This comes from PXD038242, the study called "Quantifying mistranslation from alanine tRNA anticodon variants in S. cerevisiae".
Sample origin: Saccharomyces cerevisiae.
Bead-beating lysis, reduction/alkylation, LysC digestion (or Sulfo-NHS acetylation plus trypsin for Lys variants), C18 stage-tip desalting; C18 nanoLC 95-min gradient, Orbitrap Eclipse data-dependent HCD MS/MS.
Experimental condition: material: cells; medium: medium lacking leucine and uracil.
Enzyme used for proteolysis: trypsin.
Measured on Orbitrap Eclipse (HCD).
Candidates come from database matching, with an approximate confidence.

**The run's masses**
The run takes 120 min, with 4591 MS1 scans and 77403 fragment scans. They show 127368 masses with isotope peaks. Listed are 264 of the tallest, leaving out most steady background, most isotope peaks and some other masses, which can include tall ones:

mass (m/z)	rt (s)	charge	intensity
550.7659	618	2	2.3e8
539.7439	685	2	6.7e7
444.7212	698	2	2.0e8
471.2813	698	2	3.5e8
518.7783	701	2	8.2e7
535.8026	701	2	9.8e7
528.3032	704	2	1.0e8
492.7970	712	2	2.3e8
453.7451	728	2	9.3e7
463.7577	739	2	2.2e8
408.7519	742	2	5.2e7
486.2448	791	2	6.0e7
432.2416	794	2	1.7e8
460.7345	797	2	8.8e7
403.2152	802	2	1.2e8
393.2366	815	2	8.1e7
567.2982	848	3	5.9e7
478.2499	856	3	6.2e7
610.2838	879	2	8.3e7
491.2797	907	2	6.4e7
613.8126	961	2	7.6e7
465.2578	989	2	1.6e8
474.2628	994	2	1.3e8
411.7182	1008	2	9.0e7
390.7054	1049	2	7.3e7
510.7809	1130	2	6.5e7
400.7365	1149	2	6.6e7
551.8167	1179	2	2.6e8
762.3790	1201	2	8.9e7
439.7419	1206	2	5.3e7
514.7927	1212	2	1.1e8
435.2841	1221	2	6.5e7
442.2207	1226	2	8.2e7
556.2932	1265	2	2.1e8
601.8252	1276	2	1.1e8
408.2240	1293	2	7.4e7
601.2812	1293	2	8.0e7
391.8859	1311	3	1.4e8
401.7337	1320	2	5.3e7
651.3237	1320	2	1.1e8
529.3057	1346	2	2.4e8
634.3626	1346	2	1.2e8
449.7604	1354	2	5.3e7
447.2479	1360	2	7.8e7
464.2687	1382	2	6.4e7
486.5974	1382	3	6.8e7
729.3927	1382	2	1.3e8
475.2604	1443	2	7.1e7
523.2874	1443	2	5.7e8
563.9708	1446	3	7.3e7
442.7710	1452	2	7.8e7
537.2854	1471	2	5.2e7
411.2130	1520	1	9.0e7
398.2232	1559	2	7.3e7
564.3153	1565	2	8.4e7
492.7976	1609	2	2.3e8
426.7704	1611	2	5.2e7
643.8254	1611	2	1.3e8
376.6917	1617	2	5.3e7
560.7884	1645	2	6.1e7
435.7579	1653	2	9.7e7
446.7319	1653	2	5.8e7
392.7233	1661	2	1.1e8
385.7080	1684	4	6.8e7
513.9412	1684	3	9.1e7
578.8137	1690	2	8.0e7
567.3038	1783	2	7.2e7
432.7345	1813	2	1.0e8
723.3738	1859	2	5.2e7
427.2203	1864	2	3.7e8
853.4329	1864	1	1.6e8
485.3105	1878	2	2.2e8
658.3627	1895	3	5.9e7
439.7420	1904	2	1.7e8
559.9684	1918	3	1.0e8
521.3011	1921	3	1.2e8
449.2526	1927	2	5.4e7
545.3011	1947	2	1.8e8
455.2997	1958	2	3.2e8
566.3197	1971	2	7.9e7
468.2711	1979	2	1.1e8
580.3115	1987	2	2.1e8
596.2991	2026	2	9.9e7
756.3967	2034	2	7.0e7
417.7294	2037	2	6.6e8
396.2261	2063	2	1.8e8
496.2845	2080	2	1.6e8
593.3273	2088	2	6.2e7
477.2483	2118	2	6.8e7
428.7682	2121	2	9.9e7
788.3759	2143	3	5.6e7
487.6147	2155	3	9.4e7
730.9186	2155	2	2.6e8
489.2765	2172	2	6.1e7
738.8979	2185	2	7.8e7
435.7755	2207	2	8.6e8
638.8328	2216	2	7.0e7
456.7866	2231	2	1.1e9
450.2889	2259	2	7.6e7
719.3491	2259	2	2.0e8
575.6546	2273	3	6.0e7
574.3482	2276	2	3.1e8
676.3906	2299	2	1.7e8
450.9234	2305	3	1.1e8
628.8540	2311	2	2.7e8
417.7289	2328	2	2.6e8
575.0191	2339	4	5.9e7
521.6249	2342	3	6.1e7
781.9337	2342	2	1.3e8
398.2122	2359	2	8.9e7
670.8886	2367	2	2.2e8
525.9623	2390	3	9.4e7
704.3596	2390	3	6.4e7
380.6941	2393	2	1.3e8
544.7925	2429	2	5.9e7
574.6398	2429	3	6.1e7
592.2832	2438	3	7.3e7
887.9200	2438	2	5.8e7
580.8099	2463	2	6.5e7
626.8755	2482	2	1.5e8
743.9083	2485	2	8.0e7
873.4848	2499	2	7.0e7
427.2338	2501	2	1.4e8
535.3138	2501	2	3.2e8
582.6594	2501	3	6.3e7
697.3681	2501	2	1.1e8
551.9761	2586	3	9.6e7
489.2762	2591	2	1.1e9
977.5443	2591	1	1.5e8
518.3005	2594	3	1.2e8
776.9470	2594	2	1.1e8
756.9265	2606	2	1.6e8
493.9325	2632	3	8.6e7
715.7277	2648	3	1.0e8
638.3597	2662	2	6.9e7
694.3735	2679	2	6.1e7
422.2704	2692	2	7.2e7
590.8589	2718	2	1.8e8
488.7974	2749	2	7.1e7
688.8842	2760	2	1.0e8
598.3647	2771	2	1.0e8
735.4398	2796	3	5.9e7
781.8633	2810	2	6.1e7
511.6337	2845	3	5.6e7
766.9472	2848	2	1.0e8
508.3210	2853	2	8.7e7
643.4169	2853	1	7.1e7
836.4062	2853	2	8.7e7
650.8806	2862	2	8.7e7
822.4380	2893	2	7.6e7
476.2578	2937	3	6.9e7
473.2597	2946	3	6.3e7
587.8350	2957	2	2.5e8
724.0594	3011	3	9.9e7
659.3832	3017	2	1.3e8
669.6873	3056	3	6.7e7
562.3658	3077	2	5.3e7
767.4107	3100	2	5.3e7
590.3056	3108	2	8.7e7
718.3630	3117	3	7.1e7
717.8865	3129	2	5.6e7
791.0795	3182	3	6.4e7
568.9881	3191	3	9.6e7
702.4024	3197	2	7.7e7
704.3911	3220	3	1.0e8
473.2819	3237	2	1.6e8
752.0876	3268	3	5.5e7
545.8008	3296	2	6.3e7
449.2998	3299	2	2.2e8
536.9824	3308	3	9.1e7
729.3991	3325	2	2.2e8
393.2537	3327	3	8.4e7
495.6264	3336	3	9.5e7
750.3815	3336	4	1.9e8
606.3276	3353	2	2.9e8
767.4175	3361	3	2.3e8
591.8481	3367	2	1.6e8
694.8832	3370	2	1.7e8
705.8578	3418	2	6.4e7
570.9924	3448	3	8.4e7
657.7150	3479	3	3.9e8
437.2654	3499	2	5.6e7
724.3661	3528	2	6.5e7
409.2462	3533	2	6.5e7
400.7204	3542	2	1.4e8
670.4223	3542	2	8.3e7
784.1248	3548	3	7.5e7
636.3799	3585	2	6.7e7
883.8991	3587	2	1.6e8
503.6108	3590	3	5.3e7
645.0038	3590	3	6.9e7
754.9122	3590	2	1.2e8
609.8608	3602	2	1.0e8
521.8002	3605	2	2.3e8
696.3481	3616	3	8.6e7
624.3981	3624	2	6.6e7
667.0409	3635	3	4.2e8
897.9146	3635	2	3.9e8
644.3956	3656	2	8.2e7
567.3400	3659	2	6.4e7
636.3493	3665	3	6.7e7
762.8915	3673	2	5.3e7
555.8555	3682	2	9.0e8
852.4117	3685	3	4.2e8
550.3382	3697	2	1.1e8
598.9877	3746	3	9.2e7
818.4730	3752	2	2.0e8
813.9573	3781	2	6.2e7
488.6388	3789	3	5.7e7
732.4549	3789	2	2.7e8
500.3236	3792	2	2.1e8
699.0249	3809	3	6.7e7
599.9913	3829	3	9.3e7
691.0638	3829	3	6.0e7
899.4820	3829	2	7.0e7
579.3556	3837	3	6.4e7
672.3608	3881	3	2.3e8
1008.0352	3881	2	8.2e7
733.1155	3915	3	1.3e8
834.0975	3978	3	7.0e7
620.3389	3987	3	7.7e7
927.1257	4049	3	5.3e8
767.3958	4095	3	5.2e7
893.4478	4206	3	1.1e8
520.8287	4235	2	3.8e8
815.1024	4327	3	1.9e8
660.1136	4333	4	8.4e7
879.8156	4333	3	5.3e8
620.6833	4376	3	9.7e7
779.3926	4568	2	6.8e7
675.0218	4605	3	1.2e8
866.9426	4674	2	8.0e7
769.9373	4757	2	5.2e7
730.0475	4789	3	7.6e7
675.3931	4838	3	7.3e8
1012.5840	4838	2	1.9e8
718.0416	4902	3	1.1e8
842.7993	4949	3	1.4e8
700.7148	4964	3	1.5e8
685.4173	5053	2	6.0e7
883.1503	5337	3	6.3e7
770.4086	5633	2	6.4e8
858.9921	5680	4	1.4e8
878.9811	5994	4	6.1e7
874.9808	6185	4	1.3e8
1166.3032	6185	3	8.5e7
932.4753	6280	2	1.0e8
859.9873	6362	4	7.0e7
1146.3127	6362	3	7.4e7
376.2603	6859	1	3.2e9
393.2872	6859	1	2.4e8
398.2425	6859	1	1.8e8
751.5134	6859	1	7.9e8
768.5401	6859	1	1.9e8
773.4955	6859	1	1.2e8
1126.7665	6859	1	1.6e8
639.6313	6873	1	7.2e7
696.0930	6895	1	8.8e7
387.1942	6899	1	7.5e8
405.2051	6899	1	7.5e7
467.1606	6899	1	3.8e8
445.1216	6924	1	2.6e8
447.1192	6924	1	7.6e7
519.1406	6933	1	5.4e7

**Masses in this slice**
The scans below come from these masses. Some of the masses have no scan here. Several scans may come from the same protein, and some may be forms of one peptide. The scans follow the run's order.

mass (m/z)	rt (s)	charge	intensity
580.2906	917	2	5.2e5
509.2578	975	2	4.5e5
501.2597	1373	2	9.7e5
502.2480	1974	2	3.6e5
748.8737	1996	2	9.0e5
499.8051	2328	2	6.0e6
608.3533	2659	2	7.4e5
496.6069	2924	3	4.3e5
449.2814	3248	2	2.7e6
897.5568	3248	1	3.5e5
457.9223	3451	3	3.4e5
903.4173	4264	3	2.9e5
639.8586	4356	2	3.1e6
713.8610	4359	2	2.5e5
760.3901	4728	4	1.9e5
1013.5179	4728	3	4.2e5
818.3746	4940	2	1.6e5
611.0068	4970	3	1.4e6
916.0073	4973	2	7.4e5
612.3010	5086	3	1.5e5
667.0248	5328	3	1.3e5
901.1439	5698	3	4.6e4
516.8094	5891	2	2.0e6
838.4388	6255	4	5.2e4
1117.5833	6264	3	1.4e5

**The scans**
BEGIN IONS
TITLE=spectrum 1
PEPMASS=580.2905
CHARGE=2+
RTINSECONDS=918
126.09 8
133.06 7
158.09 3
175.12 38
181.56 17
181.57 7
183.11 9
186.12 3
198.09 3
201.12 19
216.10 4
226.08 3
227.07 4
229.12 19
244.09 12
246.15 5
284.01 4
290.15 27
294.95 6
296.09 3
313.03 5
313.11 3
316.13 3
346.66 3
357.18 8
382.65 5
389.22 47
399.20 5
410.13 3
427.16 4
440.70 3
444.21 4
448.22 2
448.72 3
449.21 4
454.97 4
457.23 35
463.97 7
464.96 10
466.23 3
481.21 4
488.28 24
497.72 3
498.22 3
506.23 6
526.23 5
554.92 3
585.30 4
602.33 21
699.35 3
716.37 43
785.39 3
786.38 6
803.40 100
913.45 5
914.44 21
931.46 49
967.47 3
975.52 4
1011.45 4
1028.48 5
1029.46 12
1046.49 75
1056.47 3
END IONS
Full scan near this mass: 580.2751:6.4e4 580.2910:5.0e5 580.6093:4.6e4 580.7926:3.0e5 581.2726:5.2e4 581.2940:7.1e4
Rank 1: IDQSNNVVDR [almost certain, 99%]
Annotation: 803.40 y(7); 1046.49 y(9); 931.46 y(8); 389.22 y(3); 716.37 y(6); 175.12 y(1); 457.23 y(8)-H2O++; 290.15 y(2); 488.28 y(4); 602.33 y(5); 914.44 y(8)-NH3; 229.12 b(2); 201.12 a(2); 1029.46 y(9)-NH3; 244.09 DQ internal; 357.18 b(3); 786.38 y(7)-NH3; 1028.48 y(9)-H2O; 913.45 y(8)-H2O; 585.30 y(5)-NH3; 216.10 QS internal; 444.21 b(4); 785.39 y(7)-H2O; 699.35 y(6)-NH3; 198.09 QS-H2O internal; 466.23 y(8)++; 316.13 SNN internal; 158.09 y(1)-NH3

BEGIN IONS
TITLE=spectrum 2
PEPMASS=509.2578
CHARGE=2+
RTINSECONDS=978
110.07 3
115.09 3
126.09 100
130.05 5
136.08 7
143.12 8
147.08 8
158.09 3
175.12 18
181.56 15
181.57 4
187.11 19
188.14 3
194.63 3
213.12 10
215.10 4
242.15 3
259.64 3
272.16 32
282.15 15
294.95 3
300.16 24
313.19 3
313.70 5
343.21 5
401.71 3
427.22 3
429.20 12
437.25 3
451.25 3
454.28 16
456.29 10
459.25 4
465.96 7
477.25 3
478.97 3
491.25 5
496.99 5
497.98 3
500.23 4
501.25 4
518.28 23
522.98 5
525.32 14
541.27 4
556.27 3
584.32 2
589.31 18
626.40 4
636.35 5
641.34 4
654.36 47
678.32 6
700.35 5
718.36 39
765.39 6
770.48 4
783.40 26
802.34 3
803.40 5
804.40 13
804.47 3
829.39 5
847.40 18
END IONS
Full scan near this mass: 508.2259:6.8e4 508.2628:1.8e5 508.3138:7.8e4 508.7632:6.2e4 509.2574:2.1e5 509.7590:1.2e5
Rank 1: K(ac)EEAPM(ox)VR [almost certain, 99%]
Annotation: 126.09 imm. K(ac)-NH3; 654.36 y(6)-CH4SO; 718.36 y(6); 272.16 a(2); 783.40 y(7)-CH4SO; 300.16 b(2); 518.28 y(4); 175.12 y(1); 589.31 y(5); 847.40 y(7); 454.28 y(4)-CH4SO; 282.15 b(2)-H2O; 525.32 y(5)-CH4SO; 429.20 b(3); 143.12 a(1); 829.39 y(7)-H2O; 700.35 y(6)-H2O; 501.25 y(4)-NH3; 500.23 b(4); 259.64 y(4)++; 477.25 precursor-CH4SO++; 158.09 y(1)-NH3

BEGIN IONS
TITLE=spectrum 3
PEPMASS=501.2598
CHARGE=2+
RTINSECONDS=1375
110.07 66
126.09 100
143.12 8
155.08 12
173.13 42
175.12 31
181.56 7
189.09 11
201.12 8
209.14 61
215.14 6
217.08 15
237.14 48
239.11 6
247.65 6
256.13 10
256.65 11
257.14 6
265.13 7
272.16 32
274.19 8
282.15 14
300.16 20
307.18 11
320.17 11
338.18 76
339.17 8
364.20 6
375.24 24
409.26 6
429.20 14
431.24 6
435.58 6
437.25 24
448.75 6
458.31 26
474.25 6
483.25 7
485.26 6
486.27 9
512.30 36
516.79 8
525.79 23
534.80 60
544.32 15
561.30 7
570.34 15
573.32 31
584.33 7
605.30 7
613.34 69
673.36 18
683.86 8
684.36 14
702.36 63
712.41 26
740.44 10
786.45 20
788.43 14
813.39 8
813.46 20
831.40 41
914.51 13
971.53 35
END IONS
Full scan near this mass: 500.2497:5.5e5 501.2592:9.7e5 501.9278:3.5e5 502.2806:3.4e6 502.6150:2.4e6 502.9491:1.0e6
Against scan 2, the neutral mass is about 16.00 Da lighter. Shared peaks include scan 2's b(2), b(3) and y(1). Shifted by that mass: scan 2's y(5) to 573.32, y(6) to 702.36, y(7) to 831.40.
Rank 1: K(ac)EEAPMVR [almost certain, 99%]
Annotation: 126.09 imm. K(ac)-NH3; 702.36 y(6); 831.40 y(7); 272.16 a(2); 175.12 y(1); 573.32 y(5); 300.16 b(2); 429.20 b(3); 282.15 b(2)-H2O; 684.36 y(6)-H2O; 813.39 y(7)-H2O; 143.12 a(1); 274.19 y(2); 485.26 y(4)-NH3

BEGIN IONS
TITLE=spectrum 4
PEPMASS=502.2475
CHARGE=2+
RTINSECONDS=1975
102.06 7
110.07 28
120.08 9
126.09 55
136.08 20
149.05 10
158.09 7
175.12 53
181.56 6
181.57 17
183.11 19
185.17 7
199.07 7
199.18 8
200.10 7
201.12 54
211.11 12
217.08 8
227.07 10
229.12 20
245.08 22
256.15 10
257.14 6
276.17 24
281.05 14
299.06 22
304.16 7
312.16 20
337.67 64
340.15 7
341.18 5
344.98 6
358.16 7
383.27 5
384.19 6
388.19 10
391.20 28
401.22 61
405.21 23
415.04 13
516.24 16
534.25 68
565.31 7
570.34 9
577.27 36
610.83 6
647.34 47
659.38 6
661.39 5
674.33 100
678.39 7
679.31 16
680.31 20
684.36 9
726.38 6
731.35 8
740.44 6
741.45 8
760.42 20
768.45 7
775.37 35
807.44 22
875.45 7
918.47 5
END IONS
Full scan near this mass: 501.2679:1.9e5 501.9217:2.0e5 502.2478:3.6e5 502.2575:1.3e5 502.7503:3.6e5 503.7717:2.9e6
Rank 1: EVTPWSER [almost certain, 99%]
Annotation: 674.33 y(5); 337.67 y(5)++; 201.12 a(2); 175.12 y(1); 577.27 y(4); 775.37 y(6); 391.20 y(3); 312.16 b(3)-H2O; 229.12 b(2); 211.11 b(2)-H2O; 388.19 y(6)++; 102.06 a(1); 304.16 y(2); 158.09 y(1)-NH3
Likely interfering peptide: EDLLEETR (2+, m/z 502.75): 245.08 b(2); 276.17 y(2); 358.16 b(3); 405.21 y(3); 534.25 y(4); 647.34 y(5); 760.42 y(6); 875.45 y(7)

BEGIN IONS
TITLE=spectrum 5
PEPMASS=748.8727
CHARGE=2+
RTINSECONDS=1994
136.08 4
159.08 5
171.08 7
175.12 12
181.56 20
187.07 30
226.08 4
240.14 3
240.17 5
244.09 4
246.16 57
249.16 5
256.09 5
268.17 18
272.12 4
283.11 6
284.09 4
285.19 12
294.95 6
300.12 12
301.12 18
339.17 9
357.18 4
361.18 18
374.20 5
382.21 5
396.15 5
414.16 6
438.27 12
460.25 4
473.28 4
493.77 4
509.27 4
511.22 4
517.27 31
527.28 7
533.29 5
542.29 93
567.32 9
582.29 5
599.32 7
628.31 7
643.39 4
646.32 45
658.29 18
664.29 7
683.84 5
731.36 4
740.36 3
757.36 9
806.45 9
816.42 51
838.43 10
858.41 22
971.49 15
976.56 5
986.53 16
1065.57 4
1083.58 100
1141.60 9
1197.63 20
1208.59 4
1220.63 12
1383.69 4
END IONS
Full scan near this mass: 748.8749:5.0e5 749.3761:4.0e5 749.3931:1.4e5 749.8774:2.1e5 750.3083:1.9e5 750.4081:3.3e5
Rank 1: no confident match

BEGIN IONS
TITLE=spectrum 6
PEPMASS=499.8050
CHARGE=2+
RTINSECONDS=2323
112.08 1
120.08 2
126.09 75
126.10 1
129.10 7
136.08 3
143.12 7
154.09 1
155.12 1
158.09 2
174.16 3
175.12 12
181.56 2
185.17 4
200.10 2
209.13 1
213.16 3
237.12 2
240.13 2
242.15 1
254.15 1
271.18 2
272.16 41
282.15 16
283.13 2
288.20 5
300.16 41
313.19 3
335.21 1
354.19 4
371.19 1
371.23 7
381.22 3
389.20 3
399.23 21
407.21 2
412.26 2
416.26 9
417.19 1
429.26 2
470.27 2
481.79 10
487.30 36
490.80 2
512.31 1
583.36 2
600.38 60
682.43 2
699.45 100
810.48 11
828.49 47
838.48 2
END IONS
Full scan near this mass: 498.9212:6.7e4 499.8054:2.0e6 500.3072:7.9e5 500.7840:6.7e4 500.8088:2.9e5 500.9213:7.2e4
Rank 1: K(ac)EVLAQIR [highly likely, 95%]
Annotation: 699.45 y(6); 126.09 imm. K(ac)-NH3; 600.38 y(5); 828.49 y(7); 300.16 b(2); 272.16 a(2); 487.30 y(4); 399.23 b(3); 282.15 b(2)-H2O; 175.12 y(1); 810.48 y(7)-H2O; 416.26 y(3); 143.12 a(1); 371.23 a(3); 288.20 y(2); 185.17 VL-CO internal; 313.19 LAQ internal; 213.16 VL internal; 381.22 b(3)-H2O; 271.18 y(2)-NH3; 470.27 y(4)-NH3; 412.26 VLAQ internal; 283.13 b(2)-NH3; 682.43 y(6)-NH3; 490.80 precursor-H2O++; 200.10 AQ internal; 158.09 y(1)-NH3; 242.15 QI internal; 512.31 b(4)

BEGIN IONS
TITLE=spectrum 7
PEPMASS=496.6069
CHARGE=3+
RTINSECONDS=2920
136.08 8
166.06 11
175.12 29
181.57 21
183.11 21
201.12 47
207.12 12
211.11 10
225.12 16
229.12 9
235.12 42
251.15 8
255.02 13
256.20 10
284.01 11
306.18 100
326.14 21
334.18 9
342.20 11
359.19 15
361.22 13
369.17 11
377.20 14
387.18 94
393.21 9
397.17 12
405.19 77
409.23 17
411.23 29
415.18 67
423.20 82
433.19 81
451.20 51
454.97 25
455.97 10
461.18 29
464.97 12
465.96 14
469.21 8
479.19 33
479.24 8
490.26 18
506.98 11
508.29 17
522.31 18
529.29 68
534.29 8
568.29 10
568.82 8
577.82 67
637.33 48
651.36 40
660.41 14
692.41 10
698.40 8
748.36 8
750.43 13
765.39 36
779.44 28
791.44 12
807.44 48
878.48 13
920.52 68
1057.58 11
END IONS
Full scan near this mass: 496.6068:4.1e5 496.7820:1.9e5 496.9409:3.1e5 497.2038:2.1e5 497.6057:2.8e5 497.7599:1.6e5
Rank 1: K(ac)YPHLK(ac)FESVR [highly likely, 90%]
Annotation: 306.18 a(2); 529.29 y(8)++; 920.52 y(7); 577.82 y(9)++; 807.44 y(6); 637.33 y(5); 175.12 y(1); 490.26 y(4); 361.22 y(3); 1057.58 y(8); 568.29 b(4); 334.18 b(2); 568.82 y(9)-H2O++; 136.08 imm. Y

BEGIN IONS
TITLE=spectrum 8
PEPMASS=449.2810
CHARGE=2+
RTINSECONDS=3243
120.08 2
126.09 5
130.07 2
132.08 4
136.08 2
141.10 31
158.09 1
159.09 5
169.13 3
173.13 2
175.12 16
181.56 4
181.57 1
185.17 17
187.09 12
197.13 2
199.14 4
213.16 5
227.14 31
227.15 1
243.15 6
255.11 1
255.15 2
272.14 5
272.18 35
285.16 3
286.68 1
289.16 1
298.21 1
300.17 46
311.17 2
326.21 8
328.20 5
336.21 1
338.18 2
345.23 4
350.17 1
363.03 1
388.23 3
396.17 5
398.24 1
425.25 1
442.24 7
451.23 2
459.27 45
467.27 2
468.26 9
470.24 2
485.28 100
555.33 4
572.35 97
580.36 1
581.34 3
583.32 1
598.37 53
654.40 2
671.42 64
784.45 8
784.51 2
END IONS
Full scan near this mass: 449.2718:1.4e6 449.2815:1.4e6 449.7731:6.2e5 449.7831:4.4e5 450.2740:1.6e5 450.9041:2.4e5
Rank 1: (ac)-AIVINK(ac)R [almost certain, 99%]
Annotation: 572.35 y(4); 671.42 y(5); 459.27 y(3); 227.14 b(2); 185.17 IV-CO internal; 175.12 y(1); 326.21 b(3); 442.24 y(3)-NH3; 328.20 y(2)-NH3; 213.16 IV internal; 126.09 imm. K(ac)-NH3; 199.14 a(2); 555.33 y(4)-NH3; 345.23 y(2); 285.16 NK(ac) internal; 784.51 y(6); 654.40 y(5)-NH3; 398.24 INK(ac) internal; 298.21 a(3); 286.68 y(4)++; 336.21 y(5)++; 158.09 y(1)-NH3

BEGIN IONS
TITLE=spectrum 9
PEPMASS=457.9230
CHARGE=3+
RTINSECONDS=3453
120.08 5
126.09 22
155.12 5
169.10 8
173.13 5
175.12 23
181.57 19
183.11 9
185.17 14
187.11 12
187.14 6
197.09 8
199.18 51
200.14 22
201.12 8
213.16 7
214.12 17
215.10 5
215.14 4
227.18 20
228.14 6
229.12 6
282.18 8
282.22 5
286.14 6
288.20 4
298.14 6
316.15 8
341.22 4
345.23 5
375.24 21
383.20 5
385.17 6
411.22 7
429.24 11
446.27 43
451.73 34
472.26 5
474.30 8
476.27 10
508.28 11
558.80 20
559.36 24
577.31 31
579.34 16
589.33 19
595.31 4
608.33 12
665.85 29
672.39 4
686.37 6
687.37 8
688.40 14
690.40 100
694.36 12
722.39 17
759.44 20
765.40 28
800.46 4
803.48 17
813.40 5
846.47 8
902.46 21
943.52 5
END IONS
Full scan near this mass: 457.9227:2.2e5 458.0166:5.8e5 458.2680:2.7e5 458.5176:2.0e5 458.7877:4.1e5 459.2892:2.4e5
Rank 1: no confident match

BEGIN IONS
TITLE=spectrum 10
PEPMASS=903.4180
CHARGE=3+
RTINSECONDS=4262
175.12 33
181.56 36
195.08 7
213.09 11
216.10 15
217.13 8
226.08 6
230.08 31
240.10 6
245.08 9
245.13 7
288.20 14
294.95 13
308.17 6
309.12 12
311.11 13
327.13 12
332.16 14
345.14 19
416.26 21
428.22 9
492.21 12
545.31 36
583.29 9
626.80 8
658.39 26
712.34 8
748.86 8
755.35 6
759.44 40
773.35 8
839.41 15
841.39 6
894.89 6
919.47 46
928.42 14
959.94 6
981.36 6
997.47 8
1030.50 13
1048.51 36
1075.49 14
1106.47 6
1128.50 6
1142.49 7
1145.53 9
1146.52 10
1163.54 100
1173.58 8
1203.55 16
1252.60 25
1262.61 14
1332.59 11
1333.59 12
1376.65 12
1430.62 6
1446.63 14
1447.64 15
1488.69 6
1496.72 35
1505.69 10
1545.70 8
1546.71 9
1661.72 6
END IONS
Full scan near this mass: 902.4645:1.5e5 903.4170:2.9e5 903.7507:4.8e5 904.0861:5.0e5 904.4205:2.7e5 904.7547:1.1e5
Rank 1: (ac)-STNFEK(ac)HFQENVDEC(cam)TLEQLR [almost certain, 99%]
Annotation: 1163.54 y(9); 919.47 y(7); 759.44 y(6); 1048.51 y(8); 545.31 y(4); 175.12 y(1); 658.39 y(5); 416.26 y(3); 345.14 b(3); 1203.55 b(9); 1447.64 b(11) M+1; 216.10 TN internal; 1075.49 b(8); 1446.63 b(11); 288.20 y(2); 928.42 b(7); 1262.61 y(10); 1030.50 y(8)-H2O; 327.13 b(3)-H2O; 1376.65 y(11); 492.21 b(4); 1333.59 b(10) M+1; 213.09 b(2)-H2O; 1332.59 b(10); 1505.69 y(12); 1146.52 y(9)-H2O M+1; 1145.53 y(9)-H2O; 1546.71 b(12) M+1; 245.08 DE internal; 773.35 b(12)++; 1545.70 b(12); 308.17 K(ac)H internal

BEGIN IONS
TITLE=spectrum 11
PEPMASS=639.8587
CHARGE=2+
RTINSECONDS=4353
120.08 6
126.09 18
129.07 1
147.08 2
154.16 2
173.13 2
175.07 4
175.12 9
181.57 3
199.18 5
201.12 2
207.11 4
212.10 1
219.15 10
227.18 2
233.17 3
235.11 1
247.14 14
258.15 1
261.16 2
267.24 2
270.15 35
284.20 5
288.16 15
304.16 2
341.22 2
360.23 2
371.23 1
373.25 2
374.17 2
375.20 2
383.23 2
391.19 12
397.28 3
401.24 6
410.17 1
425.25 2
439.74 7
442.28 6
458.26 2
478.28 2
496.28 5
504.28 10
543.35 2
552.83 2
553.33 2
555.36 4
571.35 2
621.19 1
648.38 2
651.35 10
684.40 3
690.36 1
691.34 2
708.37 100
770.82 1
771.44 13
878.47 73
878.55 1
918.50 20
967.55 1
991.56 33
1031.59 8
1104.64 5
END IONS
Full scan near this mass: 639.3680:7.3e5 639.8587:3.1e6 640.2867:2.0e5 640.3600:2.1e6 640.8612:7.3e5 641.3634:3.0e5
Rank 1: SSLLK(ac)GFLSER [almost certain, 99%]
Annotation: 708.37 y(6); 878.47 y(7); 270.15 b(3)-H2O; 991.56 y(8); 126.09 imm. K(ac)-NH3; 288.16 b(3); 391.19 y(3); 651.35 y(5); 504.28 y(4); 175.12 y(1); 439.74 y(7)++; 401.24 b(4); 120.08 imm. F; 496.28 y(8)++; 284.20 LK(ac) internal; 199.18 LL-CO internal; 1104.64 y(9); 175.07 b(2); 397.28 LLK(ac) internal; 233.17 FL-CO internal; 373.25 a(4); 227.18 LL internal; 304.16 y(2); 147.08 a(2); 375.20 K(ac)GF internal; 553.33 b(5)-H2O; 571.35 b(5); 201.12 SL internal; 374.17 y(3)-NH3; 543.35 a(5); 552.83 y(9)++; 691.34 y(6)-NH3; 173.13 SL-CO internal; 383.23 b(4)-H2O; 341.22 LK(ac)G internal; 261.16 FL internal; 690.36 y(6)-H2O

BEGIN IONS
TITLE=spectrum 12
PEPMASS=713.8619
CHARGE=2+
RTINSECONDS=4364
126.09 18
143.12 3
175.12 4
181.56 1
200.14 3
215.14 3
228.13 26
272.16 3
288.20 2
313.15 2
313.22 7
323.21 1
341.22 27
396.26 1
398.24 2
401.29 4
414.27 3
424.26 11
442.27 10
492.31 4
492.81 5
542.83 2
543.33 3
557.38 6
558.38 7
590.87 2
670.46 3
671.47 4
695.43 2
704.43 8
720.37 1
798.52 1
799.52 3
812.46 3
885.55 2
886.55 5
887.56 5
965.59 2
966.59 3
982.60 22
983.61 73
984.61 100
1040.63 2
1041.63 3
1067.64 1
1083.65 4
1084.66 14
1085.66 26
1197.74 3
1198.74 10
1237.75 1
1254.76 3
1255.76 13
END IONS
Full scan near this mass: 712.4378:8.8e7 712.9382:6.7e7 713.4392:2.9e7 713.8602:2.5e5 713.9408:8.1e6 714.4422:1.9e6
Rank 1: unassigned

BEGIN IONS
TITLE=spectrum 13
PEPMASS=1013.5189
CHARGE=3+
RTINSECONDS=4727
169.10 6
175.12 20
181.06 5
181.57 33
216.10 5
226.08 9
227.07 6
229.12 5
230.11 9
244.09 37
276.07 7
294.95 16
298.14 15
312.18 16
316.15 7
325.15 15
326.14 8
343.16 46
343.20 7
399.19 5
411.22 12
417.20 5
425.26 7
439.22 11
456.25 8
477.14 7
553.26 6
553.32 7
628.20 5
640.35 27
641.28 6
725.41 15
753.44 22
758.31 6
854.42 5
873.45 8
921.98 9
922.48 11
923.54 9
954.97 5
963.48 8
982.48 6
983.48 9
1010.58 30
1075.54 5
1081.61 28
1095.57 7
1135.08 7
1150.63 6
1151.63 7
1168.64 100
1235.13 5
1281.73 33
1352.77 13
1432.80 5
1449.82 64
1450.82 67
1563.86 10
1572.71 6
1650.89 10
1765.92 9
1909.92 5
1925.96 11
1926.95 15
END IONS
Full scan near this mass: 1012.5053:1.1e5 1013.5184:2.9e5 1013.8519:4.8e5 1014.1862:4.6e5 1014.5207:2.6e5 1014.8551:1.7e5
Rank 1: QDVIDSLTQIC(cam)DSNPAISASK(ac)LSQLHR [almost certain, 99%]
Annotation: 1168.64 y(10); 1450.82 y(13) M+1; 1449.82 y(13); 343.16 b(3); 244.09 b(2); 1281.73 y(11); 1010.58 y(8); 1081.61 y(9); 640.35 y(5); 753.44 y(6); 175.12 y(1); 312.18 y(2); 1926.95 y(17) M+1; 298.14 IDS-H2O internal; 325.15 b(3)-H2O; 725.41 y(13)++; 1352.77 y(12); 439.22 b(4)-NH3; 1925.96 y(17); 1650.89 y(15); 1563.86 y(14); 983.48 b(9)-NH3; 230.11 TQ internal; 923.54 y(7); 226.08 b(2)-H2O; 1765.92 y(16); 326.14 b(3)-NH3; 963.48 y(17)++; 456.25 b(4); 425.26 y(3); 1151.63 y(10)-NH3; 477.14 C(cam)DSN internal; 553.32 y(4); 316.15 IDS internal; 343.20 LTQ internal; 276.07 C(cam)D internal; 1095.57 b(10)-H2O; 982.48 b(9)-H2O; 169.10 PA internal; 227.07 b(2)-NH3; 641.28 b(6)-NH3; 1150.63 y(10)-H2O; 553.26 b(5)-H2O; 1075.54 y(19)-NH3++; 216.10 a(2); 854.42 b(8)-H2O; 1432.80 y(13)-NH3; 229.12 ID internal; 417.20 DSLT internal; 954.97 y(17)-NH3++

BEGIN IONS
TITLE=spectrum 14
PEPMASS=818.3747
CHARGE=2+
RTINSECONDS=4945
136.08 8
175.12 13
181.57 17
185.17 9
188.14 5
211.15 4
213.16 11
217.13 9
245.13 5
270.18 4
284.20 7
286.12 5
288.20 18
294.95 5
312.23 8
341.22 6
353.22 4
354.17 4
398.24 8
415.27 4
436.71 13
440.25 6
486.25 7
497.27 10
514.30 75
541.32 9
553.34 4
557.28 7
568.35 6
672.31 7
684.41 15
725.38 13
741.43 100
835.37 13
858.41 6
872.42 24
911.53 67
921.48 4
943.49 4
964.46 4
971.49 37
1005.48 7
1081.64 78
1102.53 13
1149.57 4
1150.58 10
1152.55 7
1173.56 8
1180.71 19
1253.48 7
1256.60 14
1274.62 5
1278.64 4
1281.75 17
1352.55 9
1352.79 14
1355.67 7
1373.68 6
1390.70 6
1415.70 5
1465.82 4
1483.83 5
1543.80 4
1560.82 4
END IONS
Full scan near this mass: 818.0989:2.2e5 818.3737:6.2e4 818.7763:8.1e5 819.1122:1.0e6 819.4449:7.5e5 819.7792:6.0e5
Rank 1: none found

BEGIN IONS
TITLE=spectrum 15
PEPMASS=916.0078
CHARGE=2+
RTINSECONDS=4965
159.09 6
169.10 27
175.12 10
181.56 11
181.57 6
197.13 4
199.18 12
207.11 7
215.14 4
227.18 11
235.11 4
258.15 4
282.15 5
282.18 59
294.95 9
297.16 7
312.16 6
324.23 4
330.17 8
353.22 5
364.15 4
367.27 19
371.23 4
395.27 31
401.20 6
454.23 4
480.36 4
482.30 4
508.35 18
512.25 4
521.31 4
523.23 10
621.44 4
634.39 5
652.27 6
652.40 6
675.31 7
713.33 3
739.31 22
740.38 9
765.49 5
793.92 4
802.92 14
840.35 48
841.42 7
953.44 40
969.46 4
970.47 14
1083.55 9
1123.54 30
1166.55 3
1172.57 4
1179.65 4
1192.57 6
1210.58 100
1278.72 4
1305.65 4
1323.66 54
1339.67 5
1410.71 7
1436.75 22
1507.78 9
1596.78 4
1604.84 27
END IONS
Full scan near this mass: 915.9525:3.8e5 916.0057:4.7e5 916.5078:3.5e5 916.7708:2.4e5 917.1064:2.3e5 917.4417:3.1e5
Rank 1: ILPALISK(ac)LTSEC(cam)TSR [almost certain, 99%]
Annotation: 1210.58 y(10); 282.18 LPA internal; 1323.66 y(11); 840.35 y(7); 953.44 y(8); 395.27 b(4); 1123.54 y(9); 1604.84 y(14); 169.10 PA internal; 739.31 y(6); 1436.75 y(12); 367.27 a(4); 508.35 b(5); 802.92 y(14)++; 199.18 a(2); 227.18 b(2); 175.12 y(1); 523.23 y(4); 1507.78 y(13); 652.27 y(5); 1192.57 y(10)-H2O; 652.40 PALISK(ac) internal; 353.22 ISK(ac)-H2O internal; 480.36 a(5); 258.15 SK(ac) internal; 324.23 b(3); 371.23 ISK(ac) internal; 482.30 PALIS internal; 621.44 b(6); 197.13 LT-H2O internal; 1305.65 y(11)-H2O; 215.14 LT internal; 793.92 y(14)-H2O++

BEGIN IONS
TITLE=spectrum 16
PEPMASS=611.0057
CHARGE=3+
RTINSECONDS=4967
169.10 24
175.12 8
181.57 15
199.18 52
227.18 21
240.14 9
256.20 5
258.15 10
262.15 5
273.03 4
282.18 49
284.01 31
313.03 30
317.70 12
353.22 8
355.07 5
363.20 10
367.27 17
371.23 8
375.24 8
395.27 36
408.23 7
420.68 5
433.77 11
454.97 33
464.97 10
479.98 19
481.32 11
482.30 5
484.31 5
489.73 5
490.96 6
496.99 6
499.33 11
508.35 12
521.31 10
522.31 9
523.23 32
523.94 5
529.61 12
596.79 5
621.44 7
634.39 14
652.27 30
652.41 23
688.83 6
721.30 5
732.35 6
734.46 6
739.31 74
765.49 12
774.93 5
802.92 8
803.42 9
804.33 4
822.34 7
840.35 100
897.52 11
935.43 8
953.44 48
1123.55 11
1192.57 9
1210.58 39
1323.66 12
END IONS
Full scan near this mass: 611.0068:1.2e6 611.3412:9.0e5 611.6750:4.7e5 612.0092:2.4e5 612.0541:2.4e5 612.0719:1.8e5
The same neutral mass as scan 15, at another charge and at about the same time. Shared peaks include that scan's y(5), y(6), y(7), y(8), y(9), y(10), y(11) and y(14)++.
Rank 1: ILPALISK(ac)LTSEC(cam)TSR [almost certain, 99%]
Annotation: 840.35 y(7); 739.31 y(6); 199.18 a(2); 282.18 LPA internal; 953.44 y(8); 1210.58 y(10); 395.27 b(4); 523.23 y(4); 652.27 y(5); 169.10 PA internal; 652.41 PALISK(ac) internal; 227.18 b(2); 367.27 a(4); 508.35 b(5); 1323.66 y(11); 1123.55 y(9); 363.20 y(3); 258.15 SK(ac) internal; 803.42 y(14)++ M+1; 240.14 SK(ac)-H2O internal; 1192.57 y(10)-H2O; 371.23 ISK(ac) internal; 175.12 y(1); 935.43 y(8)-H2O; 802.92 y(14)++; 353.22 ISK(ac)-H2O internal; 822.34 y(7)-H2O; 621.44 b(6); 484.31 LISK(ac) internal; 262.15 y(2); 596.79 y(10)-H2O++; 721.30 y(6)-H2O; 482.30 PALIS internal; 420.68 y(7)++

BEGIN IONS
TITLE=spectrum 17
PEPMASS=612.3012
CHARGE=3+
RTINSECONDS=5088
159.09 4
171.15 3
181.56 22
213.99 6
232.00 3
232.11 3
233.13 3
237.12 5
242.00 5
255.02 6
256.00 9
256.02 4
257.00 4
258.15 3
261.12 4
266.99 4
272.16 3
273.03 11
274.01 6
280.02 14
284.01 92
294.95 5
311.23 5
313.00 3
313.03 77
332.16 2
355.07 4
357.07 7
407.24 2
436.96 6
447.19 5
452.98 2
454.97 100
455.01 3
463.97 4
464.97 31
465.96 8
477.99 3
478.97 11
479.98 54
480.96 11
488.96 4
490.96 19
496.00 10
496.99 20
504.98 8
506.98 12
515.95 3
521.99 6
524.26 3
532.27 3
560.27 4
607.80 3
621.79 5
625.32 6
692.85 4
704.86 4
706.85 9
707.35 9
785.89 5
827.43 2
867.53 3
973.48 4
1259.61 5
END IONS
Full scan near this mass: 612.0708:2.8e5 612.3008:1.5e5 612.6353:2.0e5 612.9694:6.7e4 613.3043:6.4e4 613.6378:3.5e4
Rank 1: YPADIM(ox)EK(ac)VHK(ac)WFA [about even, 40%]
Annotation: 707.35 b(11)++ M+1; 706.85 b(11)++; 447.19 b(4); 237.12 y(2); 621.79 b(10)++; 560.27 b(5); 261.12 b(2); 159.09 imm. W; 233.13 a(2); 532.27 a(5); 332.16 b(3)

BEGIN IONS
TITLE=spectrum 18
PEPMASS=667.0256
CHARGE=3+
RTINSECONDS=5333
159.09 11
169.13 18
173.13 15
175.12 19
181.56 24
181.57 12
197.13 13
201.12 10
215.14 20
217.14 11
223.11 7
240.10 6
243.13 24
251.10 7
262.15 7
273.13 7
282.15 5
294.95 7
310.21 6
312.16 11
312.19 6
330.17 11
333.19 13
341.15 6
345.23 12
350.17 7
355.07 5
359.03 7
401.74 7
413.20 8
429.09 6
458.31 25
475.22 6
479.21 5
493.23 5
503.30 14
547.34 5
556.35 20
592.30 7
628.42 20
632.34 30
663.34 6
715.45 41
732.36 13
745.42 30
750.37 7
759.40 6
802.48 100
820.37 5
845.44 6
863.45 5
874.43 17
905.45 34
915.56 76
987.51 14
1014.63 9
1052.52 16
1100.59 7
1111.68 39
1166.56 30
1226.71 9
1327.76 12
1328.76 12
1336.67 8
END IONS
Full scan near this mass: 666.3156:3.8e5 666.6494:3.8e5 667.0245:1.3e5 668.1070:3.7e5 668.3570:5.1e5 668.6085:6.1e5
Rank 1: MIADGAK(ac)K(ac)ILDEINLDR [less likely, 35%]
Annotation: 175.12 y(1); 874.43 y(7); 987.51 y(8); 217.14 a(2); 1100.59 y(9); 759.40 y(6)

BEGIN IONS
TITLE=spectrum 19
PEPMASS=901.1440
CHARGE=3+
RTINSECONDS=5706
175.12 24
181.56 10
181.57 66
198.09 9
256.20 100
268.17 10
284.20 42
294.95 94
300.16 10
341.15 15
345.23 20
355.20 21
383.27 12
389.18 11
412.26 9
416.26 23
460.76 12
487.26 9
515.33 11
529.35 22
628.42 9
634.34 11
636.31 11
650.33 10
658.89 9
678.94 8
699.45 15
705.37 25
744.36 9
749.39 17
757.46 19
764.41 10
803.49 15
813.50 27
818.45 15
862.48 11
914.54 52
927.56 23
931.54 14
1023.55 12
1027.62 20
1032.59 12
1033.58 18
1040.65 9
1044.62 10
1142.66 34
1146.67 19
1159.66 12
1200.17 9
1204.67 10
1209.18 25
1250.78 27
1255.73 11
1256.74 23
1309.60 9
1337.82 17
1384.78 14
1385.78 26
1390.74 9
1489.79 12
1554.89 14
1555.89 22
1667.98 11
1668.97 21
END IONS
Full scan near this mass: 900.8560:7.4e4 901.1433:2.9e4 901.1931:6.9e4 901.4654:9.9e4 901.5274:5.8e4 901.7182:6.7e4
Rank 1: LQK(ac)LDDPK(ac)SPYQC(cam)IILASAGLMR [less likely, 30%]
Annotation: 705.37 y(7); 175.12 y(1); 818.45 y(8); 931.54 y(9); 634.34 y(6); 1204.67 y(11); 1044.62 y(10); 412.26 b(3)

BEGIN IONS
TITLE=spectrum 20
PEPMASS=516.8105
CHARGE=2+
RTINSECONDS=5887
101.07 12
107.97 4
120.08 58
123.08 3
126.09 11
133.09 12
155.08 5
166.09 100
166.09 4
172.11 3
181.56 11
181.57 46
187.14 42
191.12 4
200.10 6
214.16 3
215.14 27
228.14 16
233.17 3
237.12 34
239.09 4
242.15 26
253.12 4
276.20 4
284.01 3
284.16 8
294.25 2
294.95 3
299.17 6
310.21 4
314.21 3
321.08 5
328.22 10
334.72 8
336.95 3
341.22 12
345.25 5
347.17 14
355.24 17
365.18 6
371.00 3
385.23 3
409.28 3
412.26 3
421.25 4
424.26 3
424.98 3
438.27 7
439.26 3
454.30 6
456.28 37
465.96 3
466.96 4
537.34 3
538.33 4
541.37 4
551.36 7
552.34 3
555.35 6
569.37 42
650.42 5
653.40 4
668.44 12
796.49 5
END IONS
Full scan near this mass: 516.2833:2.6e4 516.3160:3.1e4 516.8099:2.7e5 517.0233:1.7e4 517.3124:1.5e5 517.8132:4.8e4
Rank 1: TLLQIVQAF [almost certain, 99%]
Annotation: 166.09 y(1); 120.08 imm. F; 569.37 b(5); 187.14 a(2); 456.28 b(4); 237.12 y(2); 215.14 b(2); 242.15 LQ internal; 355.24 LLQ internal; 228.14 VQ internal; 347.17 y(3)-H2O; 341.22 QIV internal; 668.44 b(6); 101.07 imm. Q; 328.22 b(3); 551.36 b(5)-H2O; 438.27 b(4)-H2O; 365.18 y(3); 200.10 QA internal; 454.30 LQIV internal; 299.17 VQA internal; 796.49 b(7); 650.42 b(6)-H2O; 310.21 b(3)-H2O; 541.37 a(5); 412.26 IVQA internal; 214.16 LQ-CO internal; 439.26 b(4)-NH3; 172.11 QA-CO internal; 552.34 b(5)-NH3

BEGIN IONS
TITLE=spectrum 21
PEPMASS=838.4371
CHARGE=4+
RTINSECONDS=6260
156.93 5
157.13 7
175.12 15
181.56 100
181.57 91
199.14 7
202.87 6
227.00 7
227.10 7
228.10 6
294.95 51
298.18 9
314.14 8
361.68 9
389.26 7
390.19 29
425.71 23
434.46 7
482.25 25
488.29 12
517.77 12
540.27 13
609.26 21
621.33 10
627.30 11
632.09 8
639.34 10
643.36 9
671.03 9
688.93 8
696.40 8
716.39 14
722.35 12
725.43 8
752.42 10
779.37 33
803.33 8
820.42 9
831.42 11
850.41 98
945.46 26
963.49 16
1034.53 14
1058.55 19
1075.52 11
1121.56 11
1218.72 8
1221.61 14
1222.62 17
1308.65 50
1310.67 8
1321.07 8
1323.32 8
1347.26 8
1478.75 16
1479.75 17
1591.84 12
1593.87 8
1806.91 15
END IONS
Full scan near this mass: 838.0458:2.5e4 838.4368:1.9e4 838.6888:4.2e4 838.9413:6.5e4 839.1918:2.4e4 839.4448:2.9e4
Rank 1: HEAAEALGAIASPEVVDVLK(ac)SYLNDEVDVVR [almost certain, 99%]
Annotation: 850.41 b(9); 1308.65 y(11); 779.37 b(8); 390.19 b(8)++; 945.46 y(8); 482.25 b(10)++; 425.71 b(9)++; 609.26 b(6); 1058.55 y(9); 1479.75 y(12) M+1; 1222.62 y(10) M+1; 1478.75 y(12); 963.49 b(10); 175.12 y(1); 1221.61 y(10); 716.39 y(6); 1034.53 b(11); 540.27 PEVVD internal; 488.29 y(4); 517.77 b(11)++; 722.35 b(7); 1591.84 y(13); 1121.56 b(12); 831.42 y(7); 639.34 PEVVDV internal; 361.68 b(7)++; 314.14 SPE internal; 227.10 PE internal; 199.14 VV internal

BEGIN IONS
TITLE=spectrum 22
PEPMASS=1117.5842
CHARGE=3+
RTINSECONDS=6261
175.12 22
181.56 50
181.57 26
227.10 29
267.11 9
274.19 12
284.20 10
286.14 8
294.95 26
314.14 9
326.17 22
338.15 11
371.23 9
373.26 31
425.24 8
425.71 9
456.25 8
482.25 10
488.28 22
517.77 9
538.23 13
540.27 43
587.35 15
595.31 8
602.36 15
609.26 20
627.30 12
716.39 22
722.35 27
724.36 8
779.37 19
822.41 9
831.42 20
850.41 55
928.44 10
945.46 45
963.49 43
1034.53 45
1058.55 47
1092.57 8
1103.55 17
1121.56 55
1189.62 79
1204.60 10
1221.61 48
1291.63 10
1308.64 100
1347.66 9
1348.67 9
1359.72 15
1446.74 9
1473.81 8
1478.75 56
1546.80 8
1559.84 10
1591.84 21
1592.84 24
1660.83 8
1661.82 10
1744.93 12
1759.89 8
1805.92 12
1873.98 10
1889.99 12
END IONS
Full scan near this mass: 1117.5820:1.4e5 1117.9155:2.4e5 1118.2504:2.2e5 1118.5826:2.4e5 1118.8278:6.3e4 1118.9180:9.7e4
The same neutral mass as scan 21, in a different charge state and at about the same time. Shared peaks include scan 21's y(6), y(7), y(8), y(9), y(10), y(11), y(12) and y(13).
Rank 1: HEAAEALGAIASPEVVDVLK(ac)SYLNDEVDVVR [almost certain, 99%]
Annotation: 1308.64 y(11); 1478.75 y(12); 850.41 b(9); 1121.56 b(12); 1221.61 y(10); 1058.55 y(9); 1034.53 b(11); 945.46 y(8); 963.49 b(10); 540.27 PEVVD internal; 373.26 y(3); 227.10 PE internal; 722.35 b(7); 1592.84 y(13) M+1; 488.28 y(4); 716.39 y(6); 326.17 PEV internal; 175.12 y(1); 1591.84 y(13); 831.42 y(7); 609.26 b(6); 779.37 b(8); 1103.55 b(12)-H2O; 587.35 y(5); 538.23 b(5); 1805.92 y(15); 274.19 y(2); 338.15 b(3); 1661.82 b(17) M+1; 928.44 y(8)-NH3; 482.25 b(10)++; 284.20 LK(ac) internal; 822.41 a(9); 314.14 SPE internal; 1446.74 b(15); 1348.67 b(14) M+1; 1347.66 b(14); 267.11 b(2); 371.23 LK(ac)S internal; 517.77 b(11)++; 425.71 b(9)++; 425.24 PEVV internal; 1759.89 b(18); 1660.83 b(17)

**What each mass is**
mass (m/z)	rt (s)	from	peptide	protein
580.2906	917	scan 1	IDQSNNVVDR	GOS1
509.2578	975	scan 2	K(ac)EEAPM(ox)VR	LIA1
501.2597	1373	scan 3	K(ac)EEAPMVR	LIA1
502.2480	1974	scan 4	EVTPWSER	YPL245W
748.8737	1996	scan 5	unassigned	-
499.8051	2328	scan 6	K(ac)EVLAQIR	PSE1
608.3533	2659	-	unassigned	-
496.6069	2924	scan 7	K(ac)YPHLK(ac)FESVR	HEM3
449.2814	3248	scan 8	(ac)-AIVINK(ac)R	GRX7
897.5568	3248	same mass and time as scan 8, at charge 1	(ac)-AIVINK(ac)R	GRX7
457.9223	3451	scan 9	unassigned	-
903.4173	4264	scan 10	(ac)-STNFEK(ac)HFQENVDEC(cam)TLEQLR	LIA1
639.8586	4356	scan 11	SSLLK(ac)GFLSER	PSE1
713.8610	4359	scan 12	unassigned	-
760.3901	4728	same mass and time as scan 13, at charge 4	QDVIDSLTQIC(cam)DSNPAISASK(ac)LSQLHR	GOS1
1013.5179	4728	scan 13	QDVIDSLTQIC(cam)DSNPAISASK(ac)LSQLHR	GOS1
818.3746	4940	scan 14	unassigned	-
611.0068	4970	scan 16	ILPALISK(ac)LTSEC(cam)TSR	PSE1
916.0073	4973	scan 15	ILPALISK(ac)LTSEC(cam)TSR	PSE1
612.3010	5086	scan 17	YPADIM(ox)EK(ac)VHK(ac)WFA (only a guess)	PSE1, if the peptide is right
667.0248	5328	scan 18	MIADGAK(ac)K(ac)ILDEINLDR (only a guess)	HEM3, if the peptide is right
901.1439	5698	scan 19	LQK(ac)LDDPK(ac)SPYQC(cam)IILASAGLMR (only a guess)	HEM3, if the peptide is right
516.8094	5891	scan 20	TLLQIVQAF	PSE1
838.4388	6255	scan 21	HEAAEALGAIASPEVVDVLK(ac)SYLNDEVDVVR	LIA1
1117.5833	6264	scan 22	HEAAEALGAIASPEVVDVLK(ac)SYLNDEVDVVR	LIA1

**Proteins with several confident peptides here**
- Scans 1 and 13: 2 peptides of Golgi SNAP receptor complex member 1 (GOS1, P38736). These scans cover residues 58-84 and 145-154 of its 223 residues.
- Scans 2, 3, 10, 21 and 22: 3 peptides of Deoxyhypusine hydroxylase (LIA1, P47120). These scans cover residues 2-22 and 262-300 of its 325 residues.
- Scans 6, 11, 15, 16 and 20: 4 peptides of Importin subunit beta-3 (PSE1, P32337). These scans cover residues 11-19, 96-114 and 451-466 of its 1089 residues. Scan 17 may belong here too.